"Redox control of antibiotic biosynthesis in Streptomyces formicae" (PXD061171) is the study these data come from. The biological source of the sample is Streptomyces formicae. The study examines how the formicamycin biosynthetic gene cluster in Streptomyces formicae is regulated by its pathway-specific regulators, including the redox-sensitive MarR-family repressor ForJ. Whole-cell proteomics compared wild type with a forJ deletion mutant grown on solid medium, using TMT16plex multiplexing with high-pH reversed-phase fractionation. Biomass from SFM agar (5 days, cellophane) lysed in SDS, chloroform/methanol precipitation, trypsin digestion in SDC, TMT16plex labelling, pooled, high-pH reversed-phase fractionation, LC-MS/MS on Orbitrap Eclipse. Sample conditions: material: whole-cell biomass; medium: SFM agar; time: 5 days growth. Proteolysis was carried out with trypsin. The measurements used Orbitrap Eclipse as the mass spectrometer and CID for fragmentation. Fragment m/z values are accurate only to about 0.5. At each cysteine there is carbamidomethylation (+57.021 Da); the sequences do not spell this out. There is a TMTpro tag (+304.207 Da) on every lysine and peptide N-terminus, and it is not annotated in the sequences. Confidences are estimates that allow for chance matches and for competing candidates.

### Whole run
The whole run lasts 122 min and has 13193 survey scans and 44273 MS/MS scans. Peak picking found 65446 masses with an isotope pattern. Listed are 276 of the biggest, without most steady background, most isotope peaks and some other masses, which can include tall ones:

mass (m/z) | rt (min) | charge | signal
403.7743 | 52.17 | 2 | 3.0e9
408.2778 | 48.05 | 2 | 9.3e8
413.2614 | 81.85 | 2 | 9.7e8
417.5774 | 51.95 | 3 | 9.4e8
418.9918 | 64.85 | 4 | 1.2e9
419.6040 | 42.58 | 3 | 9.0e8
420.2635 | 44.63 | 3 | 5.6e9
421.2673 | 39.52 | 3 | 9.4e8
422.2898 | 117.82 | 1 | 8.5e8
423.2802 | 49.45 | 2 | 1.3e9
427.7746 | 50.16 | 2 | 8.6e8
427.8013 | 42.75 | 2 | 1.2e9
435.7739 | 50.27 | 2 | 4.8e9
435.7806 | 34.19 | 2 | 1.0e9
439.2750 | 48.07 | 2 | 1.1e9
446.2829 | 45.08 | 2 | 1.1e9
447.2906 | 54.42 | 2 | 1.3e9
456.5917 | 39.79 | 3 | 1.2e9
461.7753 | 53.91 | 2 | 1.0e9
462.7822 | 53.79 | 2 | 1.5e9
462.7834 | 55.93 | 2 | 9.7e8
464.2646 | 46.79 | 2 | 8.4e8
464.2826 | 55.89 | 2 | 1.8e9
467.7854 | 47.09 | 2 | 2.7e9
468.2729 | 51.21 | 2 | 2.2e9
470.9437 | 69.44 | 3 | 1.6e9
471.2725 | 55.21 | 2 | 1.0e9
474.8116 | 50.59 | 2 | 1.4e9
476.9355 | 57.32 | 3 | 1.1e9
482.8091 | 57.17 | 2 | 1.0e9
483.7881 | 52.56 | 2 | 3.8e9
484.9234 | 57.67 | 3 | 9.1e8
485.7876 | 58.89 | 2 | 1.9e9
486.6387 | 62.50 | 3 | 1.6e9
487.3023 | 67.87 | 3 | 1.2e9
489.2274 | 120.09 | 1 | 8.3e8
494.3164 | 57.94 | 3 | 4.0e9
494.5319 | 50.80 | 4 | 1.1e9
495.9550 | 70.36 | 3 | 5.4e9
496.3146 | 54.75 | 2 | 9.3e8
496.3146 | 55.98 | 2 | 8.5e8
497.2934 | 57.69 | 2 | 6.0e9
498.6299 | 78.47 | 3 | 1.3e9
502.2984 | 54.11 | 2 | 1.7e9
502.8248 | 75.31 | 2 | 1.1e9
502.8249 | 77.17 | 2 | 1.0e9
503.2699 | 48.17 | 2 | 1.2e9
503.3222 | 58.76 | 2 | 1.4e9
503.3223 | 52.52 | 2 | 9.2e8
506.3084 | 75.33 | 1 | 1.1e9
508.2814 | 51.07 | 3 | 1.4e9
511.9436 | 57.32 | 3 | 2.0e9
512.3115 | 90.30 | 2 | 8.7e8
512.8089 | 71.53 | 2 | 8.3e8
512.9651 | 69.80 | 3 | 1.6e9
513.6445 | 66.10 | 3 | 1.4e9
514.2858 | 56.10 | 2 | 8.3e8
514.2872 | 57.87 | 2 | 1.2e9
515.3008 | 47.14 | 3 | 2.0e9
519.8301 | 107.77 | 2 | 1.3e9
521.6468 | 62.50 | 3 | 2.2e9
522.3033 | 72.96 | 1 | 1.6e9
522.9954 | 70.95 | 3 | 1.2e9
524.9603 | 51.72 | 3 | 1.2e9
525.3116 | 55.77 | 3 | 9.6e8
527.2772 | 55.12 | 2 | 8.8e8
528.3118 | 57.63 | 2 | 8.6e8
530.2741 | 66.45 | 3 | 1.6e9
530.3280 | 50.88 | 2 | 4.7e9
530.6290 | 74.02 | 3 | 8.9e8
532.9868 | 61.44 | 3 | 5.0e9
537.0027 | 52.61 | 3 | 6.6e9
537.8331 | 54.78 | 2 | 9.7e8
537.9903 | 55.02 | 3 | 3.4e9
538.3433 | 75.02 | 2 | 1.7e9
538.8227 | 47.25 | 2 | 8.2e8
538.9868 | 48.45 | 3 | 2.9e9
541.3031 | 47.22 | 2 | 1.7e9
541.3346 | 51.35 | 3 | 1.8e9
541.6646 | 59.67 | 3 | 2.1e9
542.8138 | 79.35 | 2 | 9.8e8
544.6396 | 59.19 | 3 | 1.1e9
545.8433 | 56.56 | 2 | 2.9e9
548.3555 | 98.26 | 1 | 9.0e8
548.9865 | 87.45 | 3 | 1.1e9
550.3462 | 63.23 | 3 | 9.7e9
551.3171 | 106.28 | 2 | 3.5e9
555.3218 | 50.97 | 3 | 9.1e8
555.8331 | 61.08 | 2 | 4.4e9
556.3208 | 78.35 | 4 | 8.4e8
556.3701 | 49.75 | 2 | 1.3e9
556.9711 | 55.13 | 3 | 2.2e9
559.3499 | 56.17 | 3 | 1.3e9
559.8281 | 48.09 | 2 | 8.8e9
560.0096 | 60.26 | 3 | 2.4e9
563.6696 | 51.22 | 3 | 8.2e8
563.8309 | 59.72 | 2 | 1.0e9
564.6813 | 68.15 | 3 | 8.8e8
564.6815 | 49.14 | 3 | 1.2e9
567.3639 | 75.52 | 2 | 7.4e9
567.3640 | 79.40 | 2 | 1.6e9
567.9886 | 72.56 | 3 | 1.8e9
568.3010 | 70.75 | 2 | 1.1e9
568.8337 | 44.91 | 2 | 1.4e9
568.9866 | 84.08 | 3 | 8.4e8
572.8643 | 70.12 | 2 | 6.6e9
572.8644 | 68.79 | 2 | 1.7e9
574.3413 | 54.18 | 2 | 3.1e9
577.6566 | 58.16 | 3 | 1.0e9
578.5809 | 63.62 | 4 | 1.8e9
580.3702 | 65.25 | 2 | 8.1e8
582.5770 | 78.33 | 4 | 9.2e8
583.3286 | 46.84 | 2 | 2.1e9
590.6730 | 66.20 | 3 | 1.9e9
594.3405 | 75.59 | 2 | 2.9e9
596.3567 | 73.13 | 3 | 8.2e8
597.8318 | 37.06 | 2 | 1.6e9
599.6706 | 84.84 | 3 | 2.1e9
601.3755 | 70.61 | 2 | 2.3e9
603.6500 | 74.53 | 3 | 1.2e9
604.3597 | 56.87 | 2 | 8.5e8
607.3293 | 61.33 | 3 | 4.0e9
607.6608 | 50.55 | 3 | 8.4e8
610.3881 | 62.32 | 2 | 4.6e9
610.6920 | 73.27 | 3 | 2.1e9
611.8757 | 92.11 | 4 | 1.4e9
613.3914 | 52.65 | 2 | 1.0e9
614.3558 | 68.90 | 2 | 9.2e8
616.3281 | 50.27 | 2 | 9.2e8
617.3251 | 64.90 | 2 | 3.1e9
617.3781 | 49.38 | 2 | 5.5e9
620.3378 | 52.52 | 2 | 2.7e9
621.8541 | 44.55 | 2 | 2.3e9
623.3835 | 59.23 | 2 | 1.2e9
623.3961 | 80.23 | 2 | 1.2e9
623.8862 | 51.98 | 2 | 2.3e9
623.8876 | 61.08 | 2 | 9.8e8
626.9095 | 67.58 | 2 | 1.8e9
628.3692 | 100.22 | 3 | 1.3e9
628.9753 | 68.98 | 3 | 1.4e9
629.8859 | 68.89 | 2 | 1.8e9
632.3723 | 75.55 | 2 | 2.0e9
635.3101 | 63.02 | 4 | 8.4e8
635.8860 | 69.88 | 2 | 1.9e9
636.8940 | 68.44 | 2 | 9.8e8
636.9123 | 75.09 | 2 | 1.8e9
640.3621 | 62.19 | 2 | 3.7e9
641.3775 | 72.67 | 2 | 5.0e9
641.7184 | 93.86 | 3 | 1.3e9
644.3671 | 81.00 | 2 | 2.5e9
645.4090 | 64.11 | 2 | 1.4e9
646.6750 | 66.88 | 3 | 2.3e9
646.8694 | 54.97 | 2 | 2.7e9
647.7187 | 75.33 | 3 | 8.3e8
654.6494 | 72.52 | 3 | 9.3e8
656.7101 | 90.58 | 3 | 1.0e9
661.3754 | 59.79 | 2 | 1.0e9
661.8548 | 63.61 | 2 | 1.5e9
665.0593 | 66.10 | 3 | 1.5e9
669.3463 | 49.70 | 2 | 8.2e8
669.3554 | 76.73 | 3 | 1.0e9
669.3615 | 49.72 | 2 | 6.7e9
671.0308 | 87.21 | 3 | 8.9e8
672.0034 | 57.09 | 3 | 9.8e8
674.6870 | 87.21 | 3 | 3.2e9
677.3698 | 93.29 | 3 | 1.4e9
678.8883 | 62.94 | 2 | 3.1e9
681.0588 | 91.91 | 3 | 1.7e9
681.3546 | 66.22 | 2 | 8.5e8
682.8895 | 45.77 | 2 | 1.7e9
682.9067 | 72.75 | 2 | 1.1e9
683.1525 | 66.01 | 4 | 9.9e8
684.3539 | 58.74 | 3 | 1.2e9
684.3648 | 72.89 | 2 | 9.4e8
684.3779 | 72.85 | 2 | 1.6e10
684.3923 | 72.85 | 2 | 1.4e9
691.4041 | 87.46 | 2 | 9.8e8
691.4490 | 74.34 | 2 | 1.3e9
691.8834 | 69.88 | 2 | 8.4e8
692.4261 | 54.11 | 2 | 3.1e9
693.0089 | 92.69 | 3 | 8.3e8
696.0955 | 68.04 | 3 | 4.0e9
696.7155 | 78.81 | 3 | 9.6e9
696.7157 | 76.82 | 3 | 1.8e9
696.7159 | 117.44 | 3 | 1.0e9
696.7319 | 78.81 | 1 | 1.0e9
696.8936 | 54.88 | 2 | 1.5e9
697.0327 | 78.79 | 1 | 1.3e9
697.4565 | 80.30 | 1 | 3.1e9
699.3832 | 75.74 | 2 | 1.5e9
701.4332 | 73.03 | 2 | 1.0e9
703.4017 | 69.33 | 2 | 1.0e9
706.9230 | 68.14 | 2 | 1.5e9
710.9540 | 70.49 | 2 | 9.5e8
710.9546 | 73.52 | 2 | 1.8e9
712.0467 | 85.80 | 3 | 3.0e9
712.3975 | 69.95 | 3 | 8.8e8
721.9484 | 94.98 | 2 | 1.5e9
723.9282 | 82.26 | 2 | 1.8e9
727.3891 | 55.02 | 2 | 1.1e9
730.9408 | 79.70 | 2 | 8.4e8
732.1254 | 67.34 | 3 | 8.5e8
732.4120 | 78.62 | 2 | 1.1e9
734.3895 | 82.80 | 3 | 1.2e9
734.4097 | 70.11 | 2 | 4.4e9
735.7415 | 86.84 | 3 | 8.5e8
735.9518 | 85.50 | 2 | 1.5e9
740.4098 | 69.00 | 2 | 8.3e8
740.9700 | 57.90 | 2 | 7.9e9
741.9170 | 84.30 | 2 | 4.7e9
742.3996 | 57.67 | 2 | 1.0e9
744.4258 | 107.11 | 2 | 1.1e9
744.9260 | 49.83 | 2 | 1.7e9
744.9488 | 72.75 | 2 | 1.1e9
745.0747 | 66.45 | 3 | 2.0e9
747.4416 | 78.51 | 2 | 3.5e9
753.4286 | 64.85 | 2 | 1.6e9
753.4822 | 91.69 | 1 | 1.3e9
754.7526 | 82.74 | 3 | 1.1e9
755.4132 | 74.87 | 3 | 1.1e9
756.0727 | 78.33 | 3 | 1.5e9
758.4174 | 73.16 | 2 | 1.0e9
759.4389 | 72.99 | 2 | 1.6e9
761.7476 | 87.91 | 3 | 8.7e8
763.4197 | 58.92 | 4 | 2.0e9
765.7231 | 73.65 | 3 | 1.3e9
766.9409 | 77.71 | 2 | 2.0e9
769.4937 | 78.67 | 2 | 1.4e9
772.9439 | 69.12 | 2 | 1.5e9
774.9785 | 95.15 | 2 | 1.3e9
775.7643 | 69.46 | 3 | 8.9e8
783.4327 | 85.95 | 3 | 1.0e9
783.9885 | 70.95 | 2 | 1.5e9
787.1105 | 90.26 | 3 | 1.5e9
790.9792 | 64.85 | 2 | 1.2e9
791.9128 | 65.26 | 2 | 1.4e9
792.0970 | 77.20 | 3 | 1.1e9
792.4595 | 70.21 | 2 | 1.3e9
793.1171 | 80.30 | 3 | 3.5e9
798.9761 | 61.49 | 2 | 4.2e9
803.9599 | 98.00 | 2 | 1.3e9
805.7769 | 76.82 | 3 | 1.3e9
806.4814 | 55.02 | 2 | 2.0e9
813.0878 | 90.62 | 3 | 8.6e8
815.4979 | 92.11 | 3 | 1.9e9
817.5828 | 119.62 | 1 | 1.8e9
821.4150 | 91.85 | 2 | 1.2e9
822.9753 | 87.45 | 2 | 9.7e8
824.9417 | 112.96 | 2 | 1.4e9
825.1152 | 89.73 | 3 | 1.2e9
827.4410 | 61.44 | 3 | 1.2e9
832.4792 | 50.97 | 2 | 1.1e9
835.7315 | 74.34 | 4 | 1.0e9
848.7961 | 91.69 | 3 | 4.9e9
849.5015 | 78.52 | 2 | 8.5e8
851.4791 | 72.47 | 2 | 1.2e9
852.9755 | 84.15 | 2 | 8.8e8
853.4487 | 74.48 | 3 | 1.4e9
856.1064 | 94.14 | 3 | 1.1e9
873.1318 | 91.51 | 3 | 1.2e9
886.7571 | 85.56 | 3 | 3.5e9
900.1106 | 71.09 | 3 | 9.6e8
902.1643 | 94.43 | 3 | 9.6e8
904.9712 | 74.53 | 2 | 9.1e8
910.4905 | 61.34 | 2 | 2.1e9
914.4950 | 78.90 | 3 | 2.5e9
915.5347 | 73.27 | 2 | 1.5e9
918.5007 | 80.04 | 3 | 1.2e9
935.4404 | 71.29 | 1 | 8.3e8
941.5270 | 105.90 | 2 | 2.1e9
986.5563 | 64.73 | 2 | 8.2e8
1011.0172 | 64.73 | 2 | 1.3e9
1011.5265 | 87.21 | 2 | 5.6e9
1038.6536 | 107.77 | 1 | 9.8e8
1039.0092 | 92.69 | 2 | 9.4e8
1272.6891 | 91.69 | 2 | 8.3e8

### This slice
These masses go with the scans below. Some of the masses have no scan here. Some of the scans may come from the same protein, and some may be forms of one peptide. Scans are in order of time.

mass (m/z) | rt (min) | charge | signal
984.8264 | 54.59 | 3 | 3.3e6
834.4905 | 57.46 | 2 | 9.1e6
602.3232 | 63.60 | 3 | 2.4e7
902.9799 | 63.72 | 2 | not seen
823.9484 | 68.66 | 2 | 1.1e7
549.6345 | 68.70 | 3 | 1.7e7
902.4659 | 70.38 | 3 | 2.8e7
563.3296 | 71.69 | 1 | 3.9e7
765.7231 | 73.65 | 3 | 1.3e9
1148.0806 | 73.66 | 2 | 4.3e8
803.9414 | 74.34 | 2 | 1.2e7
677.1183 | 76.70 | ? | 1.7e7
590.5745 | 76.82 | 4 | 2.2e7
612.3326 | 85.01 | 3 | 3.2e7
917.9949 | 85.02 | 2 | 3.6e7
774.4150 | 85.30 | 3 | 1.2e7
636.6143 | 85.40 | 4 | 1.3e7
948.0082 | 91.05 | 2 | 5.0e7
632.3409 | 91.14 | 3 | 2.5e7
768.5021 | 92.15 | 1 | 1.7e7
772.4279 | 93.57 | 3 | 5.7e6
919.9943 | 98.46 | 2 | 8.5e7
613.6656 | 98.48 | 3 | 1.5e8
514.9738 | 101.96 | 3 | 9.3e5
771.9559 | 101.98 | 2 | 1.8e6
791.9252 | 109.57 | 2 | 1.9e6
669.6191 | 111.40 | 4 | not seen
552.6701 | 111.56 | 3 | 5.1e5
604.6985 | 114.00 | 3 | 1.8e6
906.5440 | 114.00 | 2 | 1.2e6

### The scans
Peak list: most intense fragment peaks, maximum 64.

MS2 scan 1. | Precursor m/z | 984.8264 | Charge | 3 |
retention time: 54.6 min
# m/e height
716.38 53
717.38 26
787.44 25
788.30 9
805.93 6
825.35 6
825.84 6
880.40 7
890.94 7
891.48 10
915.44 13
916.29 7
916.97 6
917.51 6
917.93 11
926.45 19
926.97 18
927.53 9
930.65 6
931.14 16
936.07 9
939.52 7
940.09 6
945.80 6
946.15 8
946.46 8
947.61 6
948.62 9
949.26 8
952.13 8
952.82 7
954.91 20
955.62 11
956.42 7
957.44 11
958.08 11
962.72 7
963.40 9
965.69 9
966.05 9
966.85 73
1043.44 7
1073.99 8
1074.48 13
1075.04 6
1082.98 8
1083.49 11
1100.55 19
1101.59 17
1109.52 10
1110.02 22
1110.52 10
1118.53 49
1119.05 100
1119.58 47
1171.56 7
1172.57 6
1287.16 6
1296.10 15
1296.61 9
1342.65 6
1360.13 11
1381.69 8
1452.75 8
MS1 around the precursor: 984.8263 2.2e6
Proposed peptides: unassigned

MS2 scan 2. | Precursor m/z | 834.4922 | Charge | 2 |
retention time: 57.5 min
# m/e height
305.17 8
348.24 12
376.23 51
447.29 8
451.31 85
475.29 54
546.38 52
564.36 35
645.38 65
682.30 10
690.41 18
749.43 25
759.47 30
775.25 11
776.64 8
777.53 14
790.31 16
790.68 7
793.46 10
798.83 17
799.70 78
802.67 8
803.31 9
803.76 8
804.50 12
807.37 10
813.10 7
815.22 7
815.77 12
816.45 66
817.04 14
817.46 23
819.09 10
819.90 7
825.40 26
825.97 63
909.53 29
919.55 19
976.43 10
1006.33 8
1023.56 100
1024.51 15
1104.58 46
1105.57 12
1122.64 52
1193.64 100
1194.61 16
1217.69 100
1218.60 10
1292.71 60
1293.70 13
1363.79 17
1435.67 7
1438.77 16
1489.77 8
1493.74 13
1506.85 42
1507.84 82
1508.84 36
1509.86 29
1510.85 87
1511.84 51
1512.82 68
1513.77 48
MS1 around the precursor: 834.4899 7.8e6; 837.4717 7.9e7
Proposed peptides:
1. AVAVNCGQIK (99%)
From: Enolase (eno, A0A291Q9C5)
What each peak is: [(348.24, "a1"), (376.23, "b1"), (447.29, "a2"), (451.31, "y1"), (475.29, "b2"), (546.38, "b3"), (564.36, "y2"), (645.38, "b4"), (749.43, "y4"), (759.47, "b5"), (825.40, "prec-H2O++"), (909.53, "y5"), (919.55, "b6"), (976.43, "b7"), (1023.56, "y6"), (1024.51, "y6 M+1"), (1104.58, "b8"), (1122.64, "y7"), (1193.64, "y8"), (1194.61, "y8 M+1"), (1217.69, "b9"), (1218.60, "b9 M+1"), (1292.71, "y9"), (1293.70, "y9 M+1")]

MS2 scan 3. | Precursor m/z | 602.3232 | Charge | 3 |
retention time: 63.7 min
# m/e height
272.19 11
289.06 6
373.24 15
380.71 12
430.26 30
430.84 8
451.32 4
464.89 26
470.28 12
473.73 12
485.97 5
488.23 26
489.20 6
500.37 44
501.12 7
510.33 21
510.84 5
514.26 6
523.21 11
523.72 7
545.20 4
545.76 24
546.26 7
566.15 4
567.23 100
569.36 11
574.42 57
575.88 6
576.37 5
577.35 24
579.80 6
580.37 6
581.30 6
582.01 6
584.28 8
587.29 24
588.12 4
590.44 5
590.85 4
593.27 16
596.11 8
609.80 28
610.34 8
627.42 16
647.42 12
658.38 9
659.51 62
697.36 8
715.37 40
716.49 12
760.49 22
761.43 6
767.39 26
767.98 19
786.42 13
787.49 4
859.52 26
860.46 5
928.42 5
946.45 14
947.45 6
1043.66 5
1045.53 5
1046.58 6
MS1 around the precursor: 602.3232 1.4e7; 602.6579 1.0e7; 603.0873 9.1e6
Proposed peptides:
1. NEVLVCAGAVDTPR (99%)
From: Choline dehydrogenase (KY5_4921, A0A291QE08)
What each peak is: [(272.19, "y2"), (373.24, "y3"), (380.71, "b4++"), (430.26, "b5++"), (464.89, "y9-H2O++"), (470.28, "y4-H2O"), (473.73, "y9++"), (488.23, "y4"), (489.20, "y4 M+1"), (510.33, "b6++"), (514.26, "y10-H2O++"), (523.21, "y10++"), (545.76, "b7++"), (569.36, "y5-H2O"), (574.42, "b8++"), (579.80, "y11++"), (587.29, "y5"), (588.12, "y5 M+1"), (609.80, "b9++"), (647.42, "b3"), (658.38, "y6"), (659.51, "b10++"), (697.36, "y7-H2O"), (715.37, "y7"), (716.49, "y7 M+1"), (760.49, "b4"), (761.43, "b4 M+1"), (767.39, "b12++"), (786.42, "y8"), (787.49, "y8 M+1"), (859.52, "b5"), (860.46, "b5 M+1"), (928.42, "y9-H2O"), (946.45, "y9"), (947.45, "y9 M+1"), (1045.53, "y10")]

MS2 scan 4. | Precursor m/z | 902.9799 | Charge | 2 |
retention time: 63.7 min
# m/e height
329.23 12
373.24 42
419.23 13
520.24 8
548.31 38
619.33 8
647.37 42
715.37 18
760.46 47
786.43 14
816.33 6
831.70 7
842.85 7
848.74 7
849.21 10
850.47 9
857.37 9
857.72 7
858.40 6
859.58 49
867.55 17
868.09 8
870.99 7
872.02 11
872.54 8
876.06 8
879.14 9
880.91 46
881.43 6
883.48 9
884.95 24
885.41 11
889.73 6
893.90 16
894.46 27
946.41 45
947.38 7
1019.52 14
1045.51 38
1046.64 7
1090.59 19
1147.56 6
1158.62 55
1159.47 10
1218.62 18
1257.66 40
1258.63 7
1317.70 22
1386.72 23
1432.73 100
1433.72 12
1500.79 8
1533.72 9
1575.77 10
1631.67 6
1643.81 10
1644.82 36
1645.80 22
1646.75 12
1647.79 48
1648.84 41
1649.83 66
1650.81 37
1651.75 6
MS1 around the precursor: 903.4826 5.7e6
The same neutral mass as scan 3, in a different charge state and at about the same time. Shared peaks include that scan's b3, b4, b5, y3, y7, y8, y9 and y10.
Proposed peptides:
1. NEVLVCAGAVDTPR (99%)
From: Choline dehydrogenase (KY5_4921, A0A291QE08)
What each peak is: [(373.24, "y3"), (419.23, "b1"), (520.24, "a2"), (548.31, "b2"), (619.33, "a3"), (647.37, "b3"), (715.37, "y7"), (760.46, "b4"), (786.43, "y8"), (859.58, "b5"), (893.90, "prec-H2O++"), (946.41, "y9"), (947.38, "y9 M+1"), (1019.52, "b6"), (1045.51, "y10"), (1046.64, "y10 M+1"), (1090.59, "b7"), (1147.56, "b8"), (1158.62, "y11"), (1159.47, "y11 M+1"), (1218.62, "b9"), (1257.66, "y12"), (1258.63, "y12 M+1"), (1317.70, "b10"), (1386.72, "y13"), (1432.73, "b11"), (1433.72, "b11 M+1"), (1533.72, "b12")]

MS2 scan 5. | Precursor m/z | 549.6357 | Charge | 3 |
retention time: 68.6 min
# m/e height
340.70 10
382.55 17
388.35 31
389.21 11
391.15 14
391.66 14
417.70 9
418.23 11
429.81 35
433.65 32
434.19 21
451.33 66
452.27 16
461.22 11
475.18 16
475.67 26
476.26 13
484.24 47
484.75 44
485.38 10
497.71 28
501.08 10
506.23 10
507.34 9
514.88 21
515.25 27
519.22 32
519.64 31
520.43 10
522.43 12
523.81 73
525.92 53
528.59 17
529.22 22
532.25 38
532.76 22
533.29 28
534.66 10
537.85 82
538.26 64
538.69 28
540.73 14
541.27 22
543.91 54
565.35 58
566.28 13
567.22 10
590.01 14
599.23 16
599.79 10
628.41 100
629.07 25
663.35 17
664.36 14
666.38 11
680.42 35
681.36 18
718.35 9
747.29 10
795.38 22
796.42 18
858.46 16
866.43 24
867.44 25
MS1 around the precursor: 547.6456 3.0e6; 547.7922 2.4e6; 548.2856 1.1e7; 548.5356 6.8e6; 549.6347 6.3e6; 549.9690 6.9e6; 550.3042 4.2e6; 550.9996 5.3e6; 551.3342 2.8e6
Proposed peptides:
1. FDLDATDNK (99%)
From: Enolase (eno, A0A291Q9C5)
What each peak is: [(391.15, "y4++"), (433.65, "b5++"), (451.33, "y1"), (484.24, "y6++ or b6++"), (540.73, "y7++"), (543.91, "prec-H2O+++"), (565.35, "y2"), (566.28, "y2 M+1"), (680.42, "y3 or b3"), (795.38, "b4"), (866.43, "b5")]

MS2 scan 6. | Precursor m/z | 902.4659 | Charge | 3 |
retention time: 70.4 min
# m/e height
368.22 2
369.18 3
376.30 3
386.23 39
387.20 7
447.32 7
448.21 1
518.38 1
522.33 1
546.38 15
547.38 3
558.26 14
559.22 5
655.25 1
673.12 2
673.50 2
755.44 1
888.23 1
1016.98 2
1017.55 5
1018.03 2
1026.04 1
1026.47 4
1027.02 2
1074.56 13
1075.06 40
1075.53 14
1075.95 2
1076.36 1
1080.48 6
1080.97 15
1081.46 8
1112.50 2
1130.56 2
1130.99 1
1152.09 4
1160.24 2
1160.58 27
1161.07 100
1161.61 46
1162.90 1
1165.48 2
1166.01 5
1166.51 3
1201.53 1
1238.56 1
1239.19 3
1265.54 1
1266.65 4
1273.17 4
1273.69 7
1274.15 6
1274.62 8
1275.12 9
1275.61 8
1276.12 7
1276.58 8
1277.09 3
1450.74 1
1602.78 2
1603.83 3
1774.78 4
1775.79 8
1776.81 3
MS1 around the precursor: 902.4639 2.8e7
Proposed peptides:
1. AAVPSGASTGAFEAIELRDGDPNR (90%)
From: Enolase (eno, A0A291Q9C5)
What each peak is: [(369.18, "y3-NH3"), (376.30, "b1"), (386.23, "y3"), (387.20, "y3 M+1"), (447.32, "b2"), (448.21, "b2 M+1"), (546.38, "b3"), (547.38, "b3 M+1"), (558.26, "y5"), (559.22, "y5 M+1"), (1075.06, "b19++"), (1075.53, "a10"), (1080.97, "y21++"), (1161.07, "b21++"), (1166.51, "y10-H2O"), (1450.74, "b13"), (1602.78, "y14")]

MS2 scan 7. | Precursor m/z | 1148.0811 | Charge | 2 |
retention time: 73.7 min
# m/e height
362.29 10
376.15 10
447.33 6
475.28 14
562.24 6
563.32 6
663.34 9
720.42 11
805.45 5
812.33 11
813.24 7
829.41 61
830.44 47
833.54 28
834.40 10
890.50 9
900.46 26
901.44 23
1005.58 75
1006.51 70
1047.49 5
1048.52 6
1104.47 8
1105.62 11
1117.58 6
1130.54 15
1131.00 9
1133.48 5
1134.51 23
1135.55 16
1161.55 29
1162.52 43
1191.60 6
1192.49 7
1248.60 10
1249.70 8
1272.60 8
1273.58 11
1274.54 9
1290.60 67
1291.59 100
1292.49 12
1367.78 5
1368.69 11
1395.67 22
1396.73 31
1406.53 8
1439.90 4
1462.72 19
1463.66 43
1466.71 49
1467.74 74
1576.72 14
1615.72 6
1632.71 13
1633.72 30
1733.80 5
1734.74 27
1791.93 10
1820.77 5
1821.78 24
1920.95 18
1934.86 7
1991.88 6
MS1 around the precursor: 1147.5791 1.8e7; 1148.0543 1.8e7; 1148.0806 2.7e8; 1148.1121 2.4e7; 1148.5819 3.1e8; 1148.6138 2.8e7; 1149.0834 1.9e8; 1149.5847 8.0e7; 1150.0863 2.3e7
Proposed peptides:
1. GLSTGLGDEGGFAPNLESNR (99%)
From: Enolase (eno, A0A291Q9C5)
What each peak is: [(362.29, "b1"), (376.15, "y3"), (447.33, "a2"), (475.28, "b2"), (562.24, "b3"), (663.34, "b4"), (720.42, "b5"), (805.45, "a6"), (812.33, "y7-NH3"), (813.24, "y7-NH3 M+1"), (829.41, "y7"), (833.54, "b6"), (834.40, "b6 M+1"), (890.50, "b7"), (900.46, "y8"), (1005.58, "b8"), (1047.49, "y9"), (1104.47, "y10"), (1117.58, "b9-NH3"), (1134.51, "b9"), (1135.55, "b9 M+1"), (1161.55, "y11"), (1191.60, "b10"), (1248.60, "b11"), (1249.70, "b11 M+1"), (1272.60, "y12-H2O"), (1273.58, "y12-NH3"), (1274.54, "y12-NH3 M+1"), (1290.60, "y12"), (1367.78, "a12"), (1395.67, "b12"), (1462.72, "y14"), (1466.71, "b13"), (1615.72, "y16-NH3"), (1632.71, "y16"), (1733.80, "y17"), (1820.77, "y18")]

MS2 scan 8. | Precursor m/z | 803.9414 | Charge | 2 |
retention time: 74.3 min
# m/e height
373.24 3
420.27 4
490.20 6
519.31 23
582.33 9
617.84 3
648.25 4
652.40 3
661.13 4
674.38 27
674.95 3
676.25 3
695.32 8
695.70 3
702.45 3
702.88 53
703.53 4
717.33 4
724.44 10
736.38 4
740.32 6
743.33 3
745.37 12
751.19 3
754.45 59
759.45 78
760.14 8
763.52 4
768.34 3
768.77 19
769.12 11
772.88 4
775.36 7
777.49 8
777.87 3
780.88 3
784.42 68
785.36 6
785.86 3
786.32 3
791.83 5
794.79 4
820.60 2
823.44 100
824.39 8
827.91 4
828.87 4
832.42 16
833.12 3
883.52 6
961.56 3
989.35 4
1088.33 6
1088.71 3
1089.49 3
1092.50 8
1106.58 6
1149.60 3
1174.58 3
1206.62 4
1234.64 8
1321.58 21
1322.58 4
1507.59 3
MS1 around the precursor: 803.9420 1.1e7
Proposed peptides:
1. QAGYVPGEQIGLA (90%)
From: Enolase (eno, A0A291Q9C5)
What each peak is: [(373.24, "y4"), (724.44, "b4"), (784.42, "y8"), (785.36, "y8 M+1"), (823.44, "b5"), (824.39, "b5 M+1"), (883.52, "y9"), (1088.71, "b8-H2O"), (1106.58, "b8"), (1174.58, "y12"), (1206.62, "a9"), (1234.64, "b9")]

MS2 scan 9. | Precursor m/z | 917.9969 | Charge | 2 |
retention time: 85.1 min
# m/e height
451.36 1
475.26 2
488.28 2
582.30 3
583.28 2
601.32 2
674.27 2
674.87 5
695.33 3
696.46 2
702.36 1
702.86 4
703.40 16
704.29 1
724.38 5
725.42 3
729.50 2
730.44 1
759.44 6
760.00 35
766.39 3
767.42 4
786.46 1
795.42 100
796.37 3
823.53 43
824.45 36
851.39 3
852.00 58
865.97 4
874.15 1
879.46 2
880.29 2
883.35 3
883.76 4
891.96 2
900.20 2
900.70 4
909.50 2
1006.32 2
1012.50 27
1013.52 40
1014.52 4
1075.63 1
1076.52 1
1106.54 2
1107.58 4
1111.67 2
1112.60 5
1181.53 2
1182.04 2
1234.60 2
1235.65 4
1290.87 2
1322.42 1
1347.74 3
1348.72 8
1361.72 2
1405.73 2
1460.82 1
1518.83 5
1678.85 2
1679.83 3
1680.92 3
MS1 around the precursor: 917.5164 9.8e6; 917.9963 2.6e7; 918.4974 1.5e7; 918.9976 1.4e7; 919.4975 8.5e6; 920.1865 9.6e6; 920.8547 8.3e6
Relative to scan 8, the neutral mass is about 228.11 Da heavier. Shared peaks include scan 8's b4 and b5. Shifted by that mass: that scan's y4 to 601.32 (y6 here), y8 to 1012.50 (y10 here), y9 to 1111.67 (y11 here).
Proposed peptides:
1. QAGYVPGEQIGLALD (90%)
From: Enolase (eno, A0A291Q9C5)
What each peak is: [(488.28, "y5"), (601.32, "y6"), (724.38, "b4"), (725.42, "b4 M+1"), (795.42, "a5"), (823.53, "b5"), (1012.50, "y10"), (1111.67, "y11"), (1347.74, "b10")]

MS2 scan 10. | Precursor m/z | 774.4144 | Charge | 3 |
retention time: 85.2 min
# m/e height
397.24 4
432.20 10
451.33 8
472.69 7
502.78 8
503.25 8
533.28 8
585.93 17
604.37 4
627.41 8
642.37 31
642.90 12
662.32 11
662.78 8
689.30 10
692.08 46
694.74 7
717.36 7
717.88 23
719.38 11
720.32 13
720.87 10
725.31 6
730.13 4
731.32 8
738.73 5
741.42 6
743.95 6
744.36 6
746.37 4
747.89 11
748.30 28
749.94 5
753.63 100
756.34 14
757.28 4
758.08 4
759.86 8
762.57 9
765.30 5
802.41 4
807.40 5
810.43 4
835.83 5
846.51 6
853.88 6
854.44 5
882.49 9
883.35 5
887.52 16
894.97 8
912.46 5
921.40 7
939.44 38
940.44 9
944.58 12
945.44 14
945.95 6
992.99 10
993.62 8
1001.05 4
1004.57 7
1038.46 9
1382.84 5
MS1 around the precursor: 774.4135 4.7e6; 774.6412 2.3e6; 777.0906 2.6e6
Proposed peptides:
1. VIEQIGPELVGYDATEQR (99%)
From: Enolase (eno, A0A291Q9C5)
What each peak is: [(432.20, "y3"), (533.28, "y4"), (585.93, "b8++"), (604.37, "y5"), (642.37, "b9++"), (689.30, "y12++"), (692.08, "b10++"), (717.88, "y13++"), (719.38, "y6"), (720.32, "b11++"), (882.49, "y7"), (883.35, "y7 M+1"), (887.52, "b5"), (894.97, "b14++"), (921.40, "y8-H2O"), (939.44, "y8"), (940.44, "y8 M+1"), (944.58, "b6"), (945.44, "b15++"), (1001.05, "b16-H2O++"), (1038.46, "y9"), (1382.84, "b10")]

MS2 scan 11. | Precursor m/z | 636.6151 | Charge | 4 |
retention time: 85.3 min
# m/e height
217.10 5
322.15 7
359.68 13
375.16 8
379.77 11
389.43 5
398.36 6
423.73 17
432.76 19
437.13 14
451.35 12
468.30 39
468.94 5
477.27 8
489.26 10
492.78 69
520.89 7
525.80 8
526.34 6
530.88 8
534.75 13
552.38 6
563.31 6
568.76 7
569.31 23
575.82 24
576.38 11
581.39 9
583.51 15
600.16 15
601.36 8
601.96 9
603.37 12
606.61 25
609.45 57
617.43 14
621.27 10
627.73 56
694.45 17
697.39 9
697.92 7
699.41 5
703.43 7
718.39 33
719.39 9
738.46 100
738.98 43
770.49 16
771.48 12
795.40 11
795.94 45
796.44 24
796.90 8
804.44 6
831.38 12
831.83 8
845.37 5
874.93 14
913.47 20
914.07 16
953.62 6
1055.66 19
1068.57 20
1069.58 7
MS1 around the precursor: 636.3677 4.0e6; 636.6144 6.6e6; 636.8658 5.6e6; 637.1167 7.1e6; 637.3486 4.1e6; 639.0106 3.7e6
Proposed peptides:
1. LYLTSADPEVKPALDFR (99%)
From: Choline dehydrogenase (KY5_4921, A0A291QE08)
What each peak is: [(322.15, "y2"), (359.68, "y6++"), (437.13, "y3"), (477.27, "b6++"), (492.78, "y10+++"), (563.31, "b2-H2O"), (575.82, "y7++"), (581.39, "b2"), (583.51, "b8++"), (603.37, "y5-H2O"), (621.27, "y5"), (694.45, "b3"), (697.39, "b10++"), (718.39, "y6"), (719.39, "y6 M+1"), (738.46, "y10++"), (795.40, "b4"), (795.94, "y11++"), (831.38, "y12++"), (874.93, "y13++"), (913.47, "b11++"), (953.62, "b6"), (1068.57, "b7"), (1069.58, "b7 M+1")]

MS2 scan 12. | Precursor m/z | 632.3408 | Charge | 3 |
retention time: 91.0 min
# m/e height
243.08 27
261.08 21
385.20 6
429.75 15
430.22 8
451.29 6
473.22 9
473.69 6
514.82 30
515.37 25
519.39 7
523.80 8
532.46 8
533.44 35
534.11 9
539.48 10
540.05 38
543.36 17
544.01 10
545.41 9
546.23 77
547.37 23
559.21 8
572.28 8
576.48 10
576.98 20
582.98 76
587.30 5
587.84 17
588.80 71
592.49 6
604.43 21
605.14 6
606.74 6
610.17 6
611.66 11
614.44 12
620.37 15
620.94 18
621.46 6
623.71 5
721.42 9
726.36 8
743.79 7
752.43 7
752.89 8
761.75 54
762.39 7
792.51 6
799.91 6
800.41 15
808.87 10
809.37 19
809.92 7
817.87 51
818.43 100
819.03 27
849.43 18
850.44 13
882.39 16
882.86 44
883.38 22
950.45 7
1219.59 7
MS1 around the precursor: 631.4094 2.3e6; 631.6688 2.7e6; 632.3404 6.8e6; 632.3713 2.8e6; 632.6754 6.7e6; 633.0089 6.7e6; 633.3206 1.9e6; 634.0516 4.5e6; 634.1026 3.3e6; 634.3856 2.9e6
Proposed peptides:
1. AAVPSGASTGAFEAIEL (90%)
From: Enolase (eno, A0A291Q9C5)
What each peak is: [(243.08, "y2-H2O"), (261.08, "y2"), (473.22, "b8++"), (514.82, "b9-H2O++"), (523.80, "b9++"), (543.36, "b10-H2O++"), (546.23, "b3"), (547.37, "b3 M+1"), (587.84, "b11++"), (721.42, "y6"), (726.36, "b13++"), (752.43, "b14-H2O++"), (761.75, "b14++"), (792.51, "y7"), (808.87, "b15-H2O++"), (818.43, "b15++"), (849.43, "y8"), (882.86, "b16++"), (950.45, "y9")]

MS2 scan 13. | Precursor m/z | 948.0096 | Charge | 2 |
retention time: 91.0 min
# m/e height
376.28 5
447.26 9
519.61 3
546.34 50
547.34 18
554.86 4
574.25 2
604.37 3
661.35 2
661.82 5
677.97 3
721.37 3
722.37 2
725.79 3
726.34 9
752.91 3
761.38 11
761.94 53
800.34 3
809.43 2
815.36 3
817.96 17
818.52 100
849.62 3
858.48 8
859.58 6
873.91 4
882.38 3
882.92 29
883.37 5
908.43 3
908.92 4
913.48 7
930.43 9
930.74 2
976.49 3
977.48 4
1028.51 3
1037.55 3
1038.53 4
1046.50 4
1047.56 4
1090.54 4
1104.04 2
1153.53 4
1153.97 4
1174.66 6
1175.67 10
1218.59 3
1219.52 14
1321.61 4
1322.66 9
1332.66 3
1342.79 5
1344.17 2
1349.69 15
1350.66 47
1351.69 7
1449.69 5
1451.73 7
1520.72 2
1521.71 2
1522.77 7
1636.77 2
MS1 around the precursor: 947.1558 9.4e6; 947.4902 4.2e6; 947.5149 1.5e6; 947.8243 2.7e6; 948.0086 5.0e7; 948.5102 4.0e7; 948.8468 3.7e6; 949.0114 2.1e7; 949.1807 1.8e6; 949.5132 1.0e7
Against scan 6, the neutral mass is about 810.37 Da lighter. The peaks in common include that scan's b1, b2 and b3.
Proposed peptides:
1. AAVPSGASTGAFEAIEL (99%)
From: Enolase (eno, A0A291Q9C5)
What each peak is: [(376.28, "b1"), (447.26, "b2"), (546.34, "b3"), (547.34, "b3 M+1"), (574.25, "y5"), (721.37, "y6"), (858.48, "b7"), (1028.51, "b9-H2O"), (1037.55, "y10"), (1046.50, "b9"), (1090.54, "y11-H2O"), (1174.66, "b11"), (1321.61, "b12"), (1349.69, "y14"), (1521.71, "b14")]

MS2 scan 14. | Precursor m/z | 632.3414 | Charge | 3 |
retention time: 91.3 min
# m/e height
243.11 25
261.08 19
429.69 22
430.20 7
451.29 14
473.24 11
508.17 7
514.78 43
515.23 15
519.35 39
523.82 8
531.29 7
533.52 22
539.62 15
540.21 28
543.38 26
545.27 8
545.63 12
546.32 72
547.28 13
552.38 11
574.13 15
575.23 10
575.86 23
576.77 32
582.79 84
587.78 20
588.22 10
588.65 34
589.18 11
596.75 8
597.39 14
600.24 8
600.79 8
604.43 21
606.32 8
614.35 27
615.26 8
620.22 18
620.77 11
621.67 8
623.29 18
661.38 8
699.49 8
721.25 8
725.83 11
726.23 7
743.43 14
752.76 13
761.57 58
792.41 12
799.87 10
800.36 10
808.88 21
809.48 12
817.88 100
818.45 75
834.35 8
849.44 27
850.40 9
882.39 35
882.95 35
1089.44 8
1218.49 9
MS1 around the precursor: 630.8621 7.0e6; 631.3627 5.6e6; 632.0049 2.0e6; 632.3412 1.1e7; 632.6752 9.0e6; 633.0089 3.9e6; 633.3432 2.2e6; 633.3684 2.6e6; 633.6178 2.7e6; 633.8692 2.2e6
Same precursor as scan 12 and at about the same time. Shared peaks include scan 12's b9++, b11++, b14++, b16++, y2, y6, y7 and y8.
Proposed peptides:
1. AAVPSGASTGAFEAIEL (90%)
From: Enolase (eno, A0A291Q9C5)
What each peak is: [(243.11, "y2-H2O"), (261.08, "y2"), (473.24, "b8++"), (514.78, "b9-H2O++"), (523.82, "b9++"), (543.38, "b10-H2O++"), (546.32, "b3"), (547.28, "b3 M+1"), (552.38, "b10++"), (574.13, "y5"), (587.78, "b11++"), (661.38, "b12++"), (721.25, "y6"), (725.83, "b13++"), (761.57, "b14++"), (792.41, "y7"), (808.88, "b15-H2O++"), (817.88, "b15++"), (849.44, "y8"), (850.40, "y8 M+1"), (882.95, "b16++")]

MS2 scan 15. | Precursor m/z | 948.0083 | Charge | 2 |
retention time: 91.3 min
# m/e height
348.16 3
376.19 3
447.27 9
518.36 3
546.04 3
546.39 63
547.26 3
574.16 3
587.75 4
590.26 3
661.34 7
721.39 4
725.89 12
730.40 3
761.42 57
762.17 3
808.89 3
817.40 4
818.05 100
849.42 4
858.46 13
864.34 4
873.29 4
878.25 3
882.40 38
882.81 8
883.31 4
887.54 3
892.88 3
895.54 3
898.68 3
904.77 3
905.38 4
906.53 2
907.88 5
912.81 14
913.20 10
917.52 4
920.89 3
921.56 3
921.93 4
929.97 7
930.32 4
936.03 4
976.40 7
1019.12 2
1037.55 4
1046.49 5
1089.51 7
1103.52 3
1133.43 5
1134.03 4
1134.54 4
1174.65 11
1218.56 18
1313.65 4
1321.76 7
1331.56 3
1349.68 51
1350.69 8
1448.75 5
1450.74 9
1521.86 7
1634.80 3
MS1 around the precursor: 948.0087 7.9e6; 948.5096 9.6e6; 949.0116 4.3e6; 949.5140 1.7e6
The same neutral mass as scan 14, at another charge and at about the same time. Recurring here: that scan's b3, y6 and y8.
Proposed peptides:
1. AAVPSGASTGAFEAIEL (99%)
From: Enolase (eno, A0A291Q9C5)
What each peak is: [(376.19, "b1"), (447.27, "b2"), (518.36, "a3"), (546.39, "b3"), (547.26, "b3 M+1"), (721.39, "y6"), (730.40, "b5"), (849.42, "y8"), (858.46, "b7"), (917.52, "a8"), (1037.55, "y10"), (1046.49, "b9"), (1103.52, "b10"), (1174.65, "b11"), (1321.76, "b12"), (1331.56, "y14-H2O"), (1349.68, "y14"), (1350.69, "y14 M+1"), (1448.75, "y15"), (1450.74, "b13"), (1521.86, "b14"), (1634.80, "b15")]

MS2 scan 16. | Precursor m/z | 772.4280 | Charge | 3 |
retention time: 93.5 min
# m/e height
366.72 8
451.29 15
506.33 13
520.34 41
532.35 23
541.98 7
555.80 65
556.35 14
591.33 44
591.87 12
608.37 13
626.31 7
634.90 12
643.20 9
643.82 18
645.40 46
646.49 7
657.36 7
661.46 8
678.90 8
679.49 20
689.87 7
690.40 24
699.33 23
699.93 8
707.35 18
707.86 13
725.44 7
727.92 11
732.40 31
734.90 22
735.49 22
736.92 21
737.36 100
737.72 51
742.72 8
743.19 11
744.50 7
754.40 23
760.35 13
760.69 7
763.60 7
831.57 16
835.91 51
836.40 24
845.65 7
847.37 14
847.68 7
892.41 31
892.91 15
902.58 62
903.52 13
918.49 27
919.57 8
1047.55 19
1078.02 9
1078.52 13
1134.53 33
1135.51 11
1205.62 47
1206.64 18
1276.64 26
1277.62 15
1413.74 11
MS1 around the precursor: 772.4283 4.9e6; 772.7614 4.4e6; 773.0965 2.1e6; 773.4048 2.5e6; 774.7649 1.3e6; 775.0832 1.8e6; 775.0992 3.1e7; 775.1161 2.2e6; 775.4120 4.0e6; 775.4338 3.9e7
Proposed peptides:
1. GVSLAVAHAASEASDLPLFR (99%)
From: Enolase (eno, A0A291Q9C5)
What each peak is: [(366.72, "b5++"), (520.34, "a3 or b8++"), (532.35, "y4"), (555.80, "b9++"), (591.33, "b10++"), (634.90, "b11++"), (645.40, "y5"), (646.49, "y5 M+1"), (661.46, "b4"), (690.40, "b12-H2O++"), (699.33, "b12++"), (707.35, "y13++"), (732.40, "b5"), (734.90, "b13++"), (743.19, "y14++"), (760.35, "y6"), (831.57, "b6"), (835.91, "b15++"), (847.37, "y7"), (892.41, "b16++"), (902.58, "b7"), (903.52, "b7 M+1"), (918.49, "y8"), (919.57, "y8 M+1"), (1047.55, "y9"), (1134.53, "y10"), (1135.51, "y10 M+1"), (1205.62, "y11"), (1206.64, "y11 M+1"), (1276.64, "y12"), (1277.62, "y12 M+1"), (1413.74, "y13")]

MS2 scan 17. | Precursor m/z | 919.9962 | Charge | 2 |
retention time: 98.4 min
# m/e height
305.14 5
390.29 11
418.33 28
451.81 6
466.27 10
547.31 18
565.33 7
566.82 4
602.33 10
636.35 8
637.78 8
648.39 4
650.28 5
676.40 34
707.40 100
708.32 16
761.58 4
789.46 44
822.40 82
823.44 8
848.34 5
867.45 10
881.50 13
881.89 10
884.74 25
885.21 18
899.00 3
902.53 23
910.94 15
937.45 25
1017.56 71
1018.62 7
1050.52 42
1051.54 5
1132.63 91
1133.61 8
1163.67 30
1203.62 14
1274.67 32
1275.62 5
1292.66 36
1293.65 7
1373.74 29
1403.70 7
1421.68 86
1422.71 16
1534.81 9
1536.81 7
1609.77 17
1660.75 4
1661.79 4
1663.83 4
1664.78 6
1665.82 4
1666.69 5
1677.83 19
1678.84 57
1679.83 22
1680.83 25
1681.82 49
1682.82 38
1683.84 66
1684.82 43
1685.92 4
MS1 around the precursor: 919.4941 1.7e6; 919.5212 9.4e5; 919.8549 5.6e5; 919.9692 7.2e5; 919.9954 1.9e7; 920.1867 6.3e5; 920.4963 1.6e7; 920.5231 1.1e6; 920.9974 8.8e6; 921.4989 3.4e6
Proposed peptides:
1. IEEILDDAAVYAGR (99%)
From: Enolase (eno, A0A291Q9C5)
What each peak is: [(390.29, "a1"), (418.33, "b1"), (466.27, "y4"), (547.31, "b2"), (565.33, "y5"), (636.35, "y6"), (637.78, "y12-H2O++"), (648.39, "a3"), (676.40, "b3"), (707.40, "y7"), (708.32, "y7 M+1"), (761.58, "a4"), (789.46, "b4"), (822.40, "y8"), (823.44, "y8 M+1"), (902.53, "b5"), (910.94, "prec-H2O++"), (937.45, "y9"), (1017.56, "b6"), (1018.62, "b6 M+1"), (1050.52, "y10"), (1051.54, "y10 M+1"), (1132.63, "b7"), (1133.61, "b7 M+1"), (1163.67, "y11"), (1203.62, "b8"), (1274.67, "b9"), (1292.66, "y12"), (1293.65, "y12 M+1"), (1373.74, "b10"), (1403.70, "y13-H2O"), (1421.68, "y13"), (1422.71, "y13 M+1"), (1536.81, "b11"), (1664.78, "b13"), (1665.82, "b13 M+1")]

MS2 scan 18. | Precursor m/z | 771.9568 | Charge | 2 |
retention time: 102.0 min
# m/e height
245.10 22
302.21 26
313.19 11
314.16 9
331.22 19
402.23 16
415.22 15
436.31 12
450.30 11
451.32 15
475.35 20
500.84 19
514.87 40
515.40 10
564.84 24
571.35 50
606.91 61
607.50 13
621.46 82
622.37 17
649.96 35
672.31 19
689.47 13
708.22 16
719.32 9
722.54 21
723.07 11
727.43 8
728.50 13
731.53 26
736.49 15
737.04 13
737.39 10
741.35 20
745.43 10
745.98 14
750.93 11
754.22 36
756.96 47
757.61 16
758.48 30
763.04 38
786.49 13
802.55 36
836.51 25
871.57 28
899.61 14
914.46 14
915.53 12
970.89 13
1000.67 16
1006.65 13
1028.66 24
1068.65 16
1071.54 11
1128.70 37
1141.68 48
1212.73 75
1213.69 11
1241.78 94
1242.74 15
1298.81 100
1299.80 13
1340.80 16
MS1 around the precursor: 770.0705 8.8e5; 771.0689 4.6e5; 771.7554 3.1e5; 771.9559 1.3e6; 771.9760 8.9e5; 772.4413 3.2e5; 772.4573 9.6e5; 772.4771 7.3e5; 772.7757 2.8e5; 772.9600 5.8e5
Proposed peptides:
1. AVLAVIEQIGPE (99%)
From: Enolase (eno, A0A291Q9C5)
What each peak is: [(245.10, "y2"), (302.21, "y3"), (415.22, "y4"), (475.35, "b2"), (672.31, "y6"), (758.48, "b5"), (763.04, "prec-H2O++"), (871.57, "b6"), (1000.67, "b7"), (1068.65, "y10"), (1128.70, "b8"), (1241.78, "b9"), (1242.74, "b9 M+1"), (1298.81, "b10"), (1299.80, "b10 M+1")]

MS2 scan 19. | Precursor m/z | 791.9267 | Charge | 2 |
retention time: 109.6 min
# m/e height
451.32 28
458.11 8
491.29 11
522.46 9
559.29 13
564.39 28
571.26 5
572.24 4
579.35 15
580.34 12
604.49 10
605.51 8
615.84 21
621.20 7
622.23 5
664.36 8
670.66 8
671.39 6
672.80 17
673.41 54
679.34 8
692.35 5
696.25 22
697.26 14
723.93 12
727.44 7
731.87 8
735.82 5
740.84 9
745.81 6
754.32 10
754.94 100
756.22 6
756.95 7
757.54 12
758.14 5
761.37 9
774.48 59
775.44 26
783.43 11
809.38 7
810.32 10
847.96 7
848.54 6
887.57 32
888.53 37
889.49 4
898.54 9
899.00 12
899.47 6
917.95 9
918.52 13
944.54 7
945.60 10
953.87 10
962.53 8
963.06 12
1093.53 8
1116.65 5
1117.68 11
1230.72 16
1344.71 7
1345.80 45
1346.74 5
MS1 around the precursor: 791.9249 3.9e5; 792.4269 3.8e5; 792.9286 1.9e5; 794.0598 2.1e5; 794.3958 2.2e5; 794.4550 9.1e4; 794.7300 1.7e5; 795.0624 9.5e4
Proposed peptides:
1. WLGLLGGDLDYG (99%)
From: Choline dehydrogenase (KY5_4921, A0A291QE08)
What each peak is: [(491.29, "b1"), (604.49, "b2"), (621.20, "y6-H2O"), (696.25, "y7"), (774.48, "b4"), (775.44, "b4 M+1"), (809.38, "y8"), (887.57, "b5"), (944.54, "b6"), (1116.65, "b8"), (1344.71, "b10")]

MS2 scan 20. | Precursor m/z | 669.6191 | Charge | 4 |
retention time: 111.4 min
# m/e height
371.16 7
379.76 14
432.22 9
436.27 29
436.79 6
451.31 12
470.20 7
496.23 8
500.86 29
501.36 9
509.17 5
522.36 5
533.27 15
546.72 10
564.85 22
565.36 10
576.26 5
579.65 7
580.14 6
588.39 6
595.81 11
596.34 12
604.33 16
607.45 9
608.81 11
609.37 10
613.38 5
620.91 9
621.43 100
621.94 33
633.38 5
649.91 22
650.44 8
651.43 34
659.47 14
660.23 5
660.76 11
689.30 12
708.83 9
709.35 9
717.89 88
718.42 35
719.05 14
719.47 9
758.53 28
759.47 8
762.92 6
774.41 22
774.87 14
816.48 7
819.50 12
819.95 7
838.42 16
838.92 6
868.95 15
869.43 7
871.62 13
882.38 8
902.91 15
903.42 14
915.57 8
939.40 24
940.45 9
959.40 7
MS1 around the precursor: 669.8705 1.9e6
Against scan 10, this peptide measures about 354.23 Da heavier. Recurring here: that scan's y3, y4, y5, y7, y8 and y13++. Shifted by that mass, divided by the ion's charge: scan 10's b8++ to 762.92 (b12++ here), b9++ to 819.50 (b13++ here), b10++ to 868.95 (b14++ here).
Proposed peptides:
1. AVLAVIEQIGPELVGYDATEQR (99%)
From: Enolase (eno, A0A291Q9C5)
What each peak is: [(432.22, "y3"), (470.20, "y8++"), (533.27, "y4"), (576.26, "y10++"), (588.39, "b3"), (604.33, "y5"), (621.43, "b9++"), (659.47, "b4"), (717.89, "y13++"), (758.53, "b5"), (759.47, "b5 M+1"), (762.92, "b12++"), (774.41, "y14++"), (819.50, "b13++"), (838.42, "y15++"), (868.95, "b14++"), (871.62, "b6"), (882.38, "y7"), (902.91, "y16++"), (939.40, "y8"), (940.45, "y8 M+1")]

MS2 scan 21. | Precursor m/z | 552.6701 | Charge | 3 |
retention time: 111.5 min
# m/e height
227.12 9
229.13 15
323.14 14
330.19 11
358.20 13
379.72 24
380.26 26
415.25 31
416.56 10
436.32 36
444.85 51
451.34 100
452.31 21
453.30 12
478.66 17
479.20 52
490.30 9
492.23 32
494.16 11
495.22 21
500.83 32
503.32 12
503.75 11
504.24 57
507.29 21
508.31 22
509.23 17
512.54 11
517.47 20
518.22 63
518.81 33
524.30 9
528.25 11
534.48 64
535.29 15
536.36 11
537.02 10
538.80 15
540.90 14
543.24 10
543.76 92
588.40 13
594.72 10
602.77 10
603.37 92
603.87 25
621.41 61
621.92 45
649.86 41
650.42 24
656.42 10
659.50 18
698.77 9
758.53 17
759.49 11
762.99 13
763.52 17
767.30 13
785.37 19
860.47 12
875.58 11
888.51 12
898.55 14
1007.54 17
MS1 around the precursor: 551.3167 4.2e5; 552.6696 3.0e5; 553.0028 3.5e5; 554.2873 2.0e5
Compared with scan 18, this peptide measures about 113.09 Da heavier. Recurring here: that scan's b5. Moved by the same mass: that scan's b2 to 588.40 (b3 here), y2 to 358.20 (y3 here), y3 to 415.25 (y4 here), y4 to 528.25 (y5 here), y6 to 785.37 (y7 here).
Proposed peptides:
1. AVLAVIEQIGPEL (90%)
From: Enolase (eno, A0A291Q9C5)
What each peak is: [(358.20, "y3"), (415.25, "y4"), (436.32, "b6++"), (500.83, "b7++"), (528.25, "y5"), (588.40, "b3"), (621.41, "b9++"), (649.86, "b10++"), (656.42, "y6"), (659.50, "b4"), (698.77, "b11++"), (758.53, "b5"), (762.99, "b12++"), (785.37, "y7"), (898.55, "y8")]

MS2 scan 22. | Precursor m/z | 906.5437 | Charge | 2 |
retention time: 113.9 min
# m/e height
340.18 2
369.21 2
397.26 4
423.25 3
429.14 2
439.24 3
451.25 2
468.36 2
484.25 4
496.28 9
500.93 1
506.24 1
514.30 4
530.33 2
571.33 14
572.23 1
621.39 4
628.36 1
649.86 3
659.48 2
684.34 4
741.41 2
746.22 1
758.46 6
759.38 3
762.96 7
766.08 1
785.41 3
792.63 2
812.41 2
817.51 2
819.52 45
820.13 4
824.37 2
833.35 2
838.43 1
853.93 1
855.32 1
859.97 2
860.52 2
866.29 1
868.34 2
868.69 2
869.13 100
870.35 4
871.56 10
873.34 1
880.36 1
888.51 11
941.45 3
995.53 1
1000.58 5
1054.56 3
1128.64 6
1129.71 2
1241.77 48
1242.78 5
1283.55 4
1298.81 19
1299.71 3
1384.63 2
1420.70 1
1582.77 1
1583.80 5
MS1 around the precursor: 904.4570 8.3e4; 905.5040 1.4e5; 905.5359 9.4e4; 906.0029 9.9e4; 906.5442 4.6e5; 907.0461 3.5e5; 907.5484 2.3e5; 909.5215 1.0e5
Against scan 21, this peptide measures about 156.08 Da heavier. Shared peaks include that scan's b5. Moved by the same mass: scan 21's y3 to 514.30 (y5 here), y4 to 571.33 (y6 here), y5 to 684.34 (y7 here), y6 to 812.41 (y8 here), y7 to 941.45 (y9 here).
Proposed peptides:
1. AVLAVIEQIGPELVG (99%)
From: Enolase (eno, A0A291Q9C5)
What each peak is: [(496.28, "y5-H2O"), (514.30, "y5"), (571.33, "y6"), (572.23, "y6 M+1"), (684.34, "y7"), (758.46, "b5"), (759.38, "b5 M+1"), (812.41, "y8"), (871.56, "b6"), (941.45, "y9"), (1000.58, "b7"), (1054.56, "y10"), (1128.64, "b8"), (1129.71, "b8 M+1"), (1241.77, "b9"), (1242.78, "b9 M+1"), (1298.81, "b10"), (1299.71, "b10 M+1")]

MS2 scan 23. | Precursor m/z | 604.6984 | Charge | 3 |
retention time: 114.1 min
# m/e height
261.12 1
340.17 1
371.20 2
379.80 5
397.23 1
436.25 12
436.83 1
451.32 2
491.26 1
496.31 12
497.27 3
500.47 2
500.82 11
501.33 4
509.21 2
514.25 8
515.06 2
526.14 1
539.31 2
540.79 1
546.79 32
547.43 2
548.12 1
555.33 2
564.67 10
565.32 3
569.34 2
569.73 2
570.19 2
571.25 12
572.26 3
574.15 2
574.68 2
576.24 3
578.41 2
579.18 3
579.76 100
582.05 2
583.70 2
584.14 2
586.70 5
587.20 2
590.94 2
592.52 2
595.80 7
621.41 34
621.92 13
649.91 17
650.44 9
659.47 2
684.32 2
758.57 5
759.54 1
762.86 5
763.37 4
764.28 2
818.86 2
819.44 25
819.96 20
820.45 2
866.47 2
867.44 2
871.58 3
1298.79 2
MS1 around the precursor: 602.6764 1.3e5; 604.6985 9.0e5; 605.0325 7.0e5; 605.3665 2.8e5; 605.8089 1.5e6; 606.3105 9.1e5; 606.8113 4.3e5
The same neutral mass as scan 22, at another charge and at about the same time. Recurring here: that scan's b5, b6, b10, y5 and y6.
Proposed peptides:
1. AVLAVIEQIGPELVG (90%)
From: Enolase (eno, A0A291Q9C5)
What each peak is: [(436.25, "b6++"), (496.31, "y5-H2O"), (497.27, "y5-H2O M+1"), (500.82, "b7++"), (514.25, "y5"), (515.06, "y5 M+1"), (564.67, "b8++"), (571.25, "y6"), (572.26, "y6 M+1"), (621.41, "b9++"), (649.91, "b10++"), (758.57, "b5"), (759.54, "b5 M+1"), (762.86, "b12++"), (819.44, "b13++"), (871.58, "b6"), (1298.79, "b10")]

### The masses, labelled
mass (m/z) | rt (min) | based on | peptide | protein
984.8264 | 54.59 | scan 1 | no label | -
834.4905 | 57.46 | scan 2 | AVAVNCGQIK | eno
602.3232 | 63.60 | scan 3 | NEVLVCAGAVDTPR | Choline dehydrogenase (A0A291QE08)
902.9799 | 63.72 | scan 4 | NEVLVCAGAVDTPR | Choline dehydrogenase (A0A291QE08)
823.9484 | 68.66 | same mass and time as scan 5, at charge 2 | FDLDATDNK | eno
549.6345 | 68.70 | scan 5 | FDLDATDNK | eno
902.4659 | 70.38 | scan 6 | AAVPSGASTGAFEAIELRDGDPNR | eno
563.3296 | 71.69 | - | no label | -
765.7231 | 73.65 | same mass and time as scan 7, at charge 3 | GLSTGLGDEGGFAPNLESNR | eno
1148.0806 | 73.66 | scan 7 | GLSTGLGDEGGFAPNLESNR | eno
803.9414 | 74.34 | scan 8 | QAGYVPGEQIGLA | eno
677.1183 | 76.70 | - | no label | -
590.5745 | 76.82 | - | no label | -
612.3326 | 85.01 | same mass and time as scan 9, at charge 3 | QAGYVPGEQIGLALD | eno
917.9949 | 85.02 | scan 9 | QAGYVPGEQIGLALD | eno
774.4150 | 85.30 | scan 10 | VIEQIGPELVGYDATEQR | eno
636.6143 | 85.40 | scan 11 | LYLTSADPEVKPALDFR | Choline dehydrogenase (A0A291QE08)
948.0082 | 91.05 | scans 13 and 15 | AAVPSGASTGAFEAIEL | eno
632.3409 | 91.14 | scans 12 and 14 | AAVPSGASTGAFEAIEL | eno
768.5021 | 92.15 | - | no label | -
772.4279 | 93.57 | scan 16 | GVSLAVAHAASEASDLPLFR | eno
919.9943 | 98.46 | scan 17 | IEEILDDAAVYAGR | eno
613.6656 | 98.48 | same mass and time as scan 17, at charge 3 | IEEILDDAAVYAGR | eno
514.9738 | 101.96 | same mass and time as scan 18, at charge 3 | AVLAVIEQIGPE | eno
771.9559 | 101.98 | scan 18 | AVLAVIEQIGPE | eno
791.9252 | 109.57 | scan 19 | WLGLLGGDLDYG | Choline dehydrogenase (A0A291QE08)
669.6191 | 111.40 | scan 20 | AVLAVIEQIGPELVGYDATEQR | eno
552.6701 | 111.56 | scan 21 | AVLAVIEQIGPEL | eno
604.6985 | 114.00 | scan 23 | AVLAVIEQIGPELVG | eno
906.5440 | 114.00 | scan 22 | AVLAVIEQIGPELVG | eno

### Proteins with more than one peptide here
- Scans 2, 5, 6, 7, 8, 9, 10, 12, 13, 14, 15, 16, 17, 18, 20, 21, 22 and 23: 14 peptides of Enolase (eno, A0A291Q9C5). These scans cover residues 35-58, 67-88, 95-103, 113-132, 197-216, 228-242, 377-386 and 405-418 of its 426 residues.
- Scans 3, 4, 11 and 19: 3 peptides of Choline dehydrogenase (KY5_4921, A0A291QE08). These scans cover residues 54-65, 243-256 and 368-384 of its 511 residues.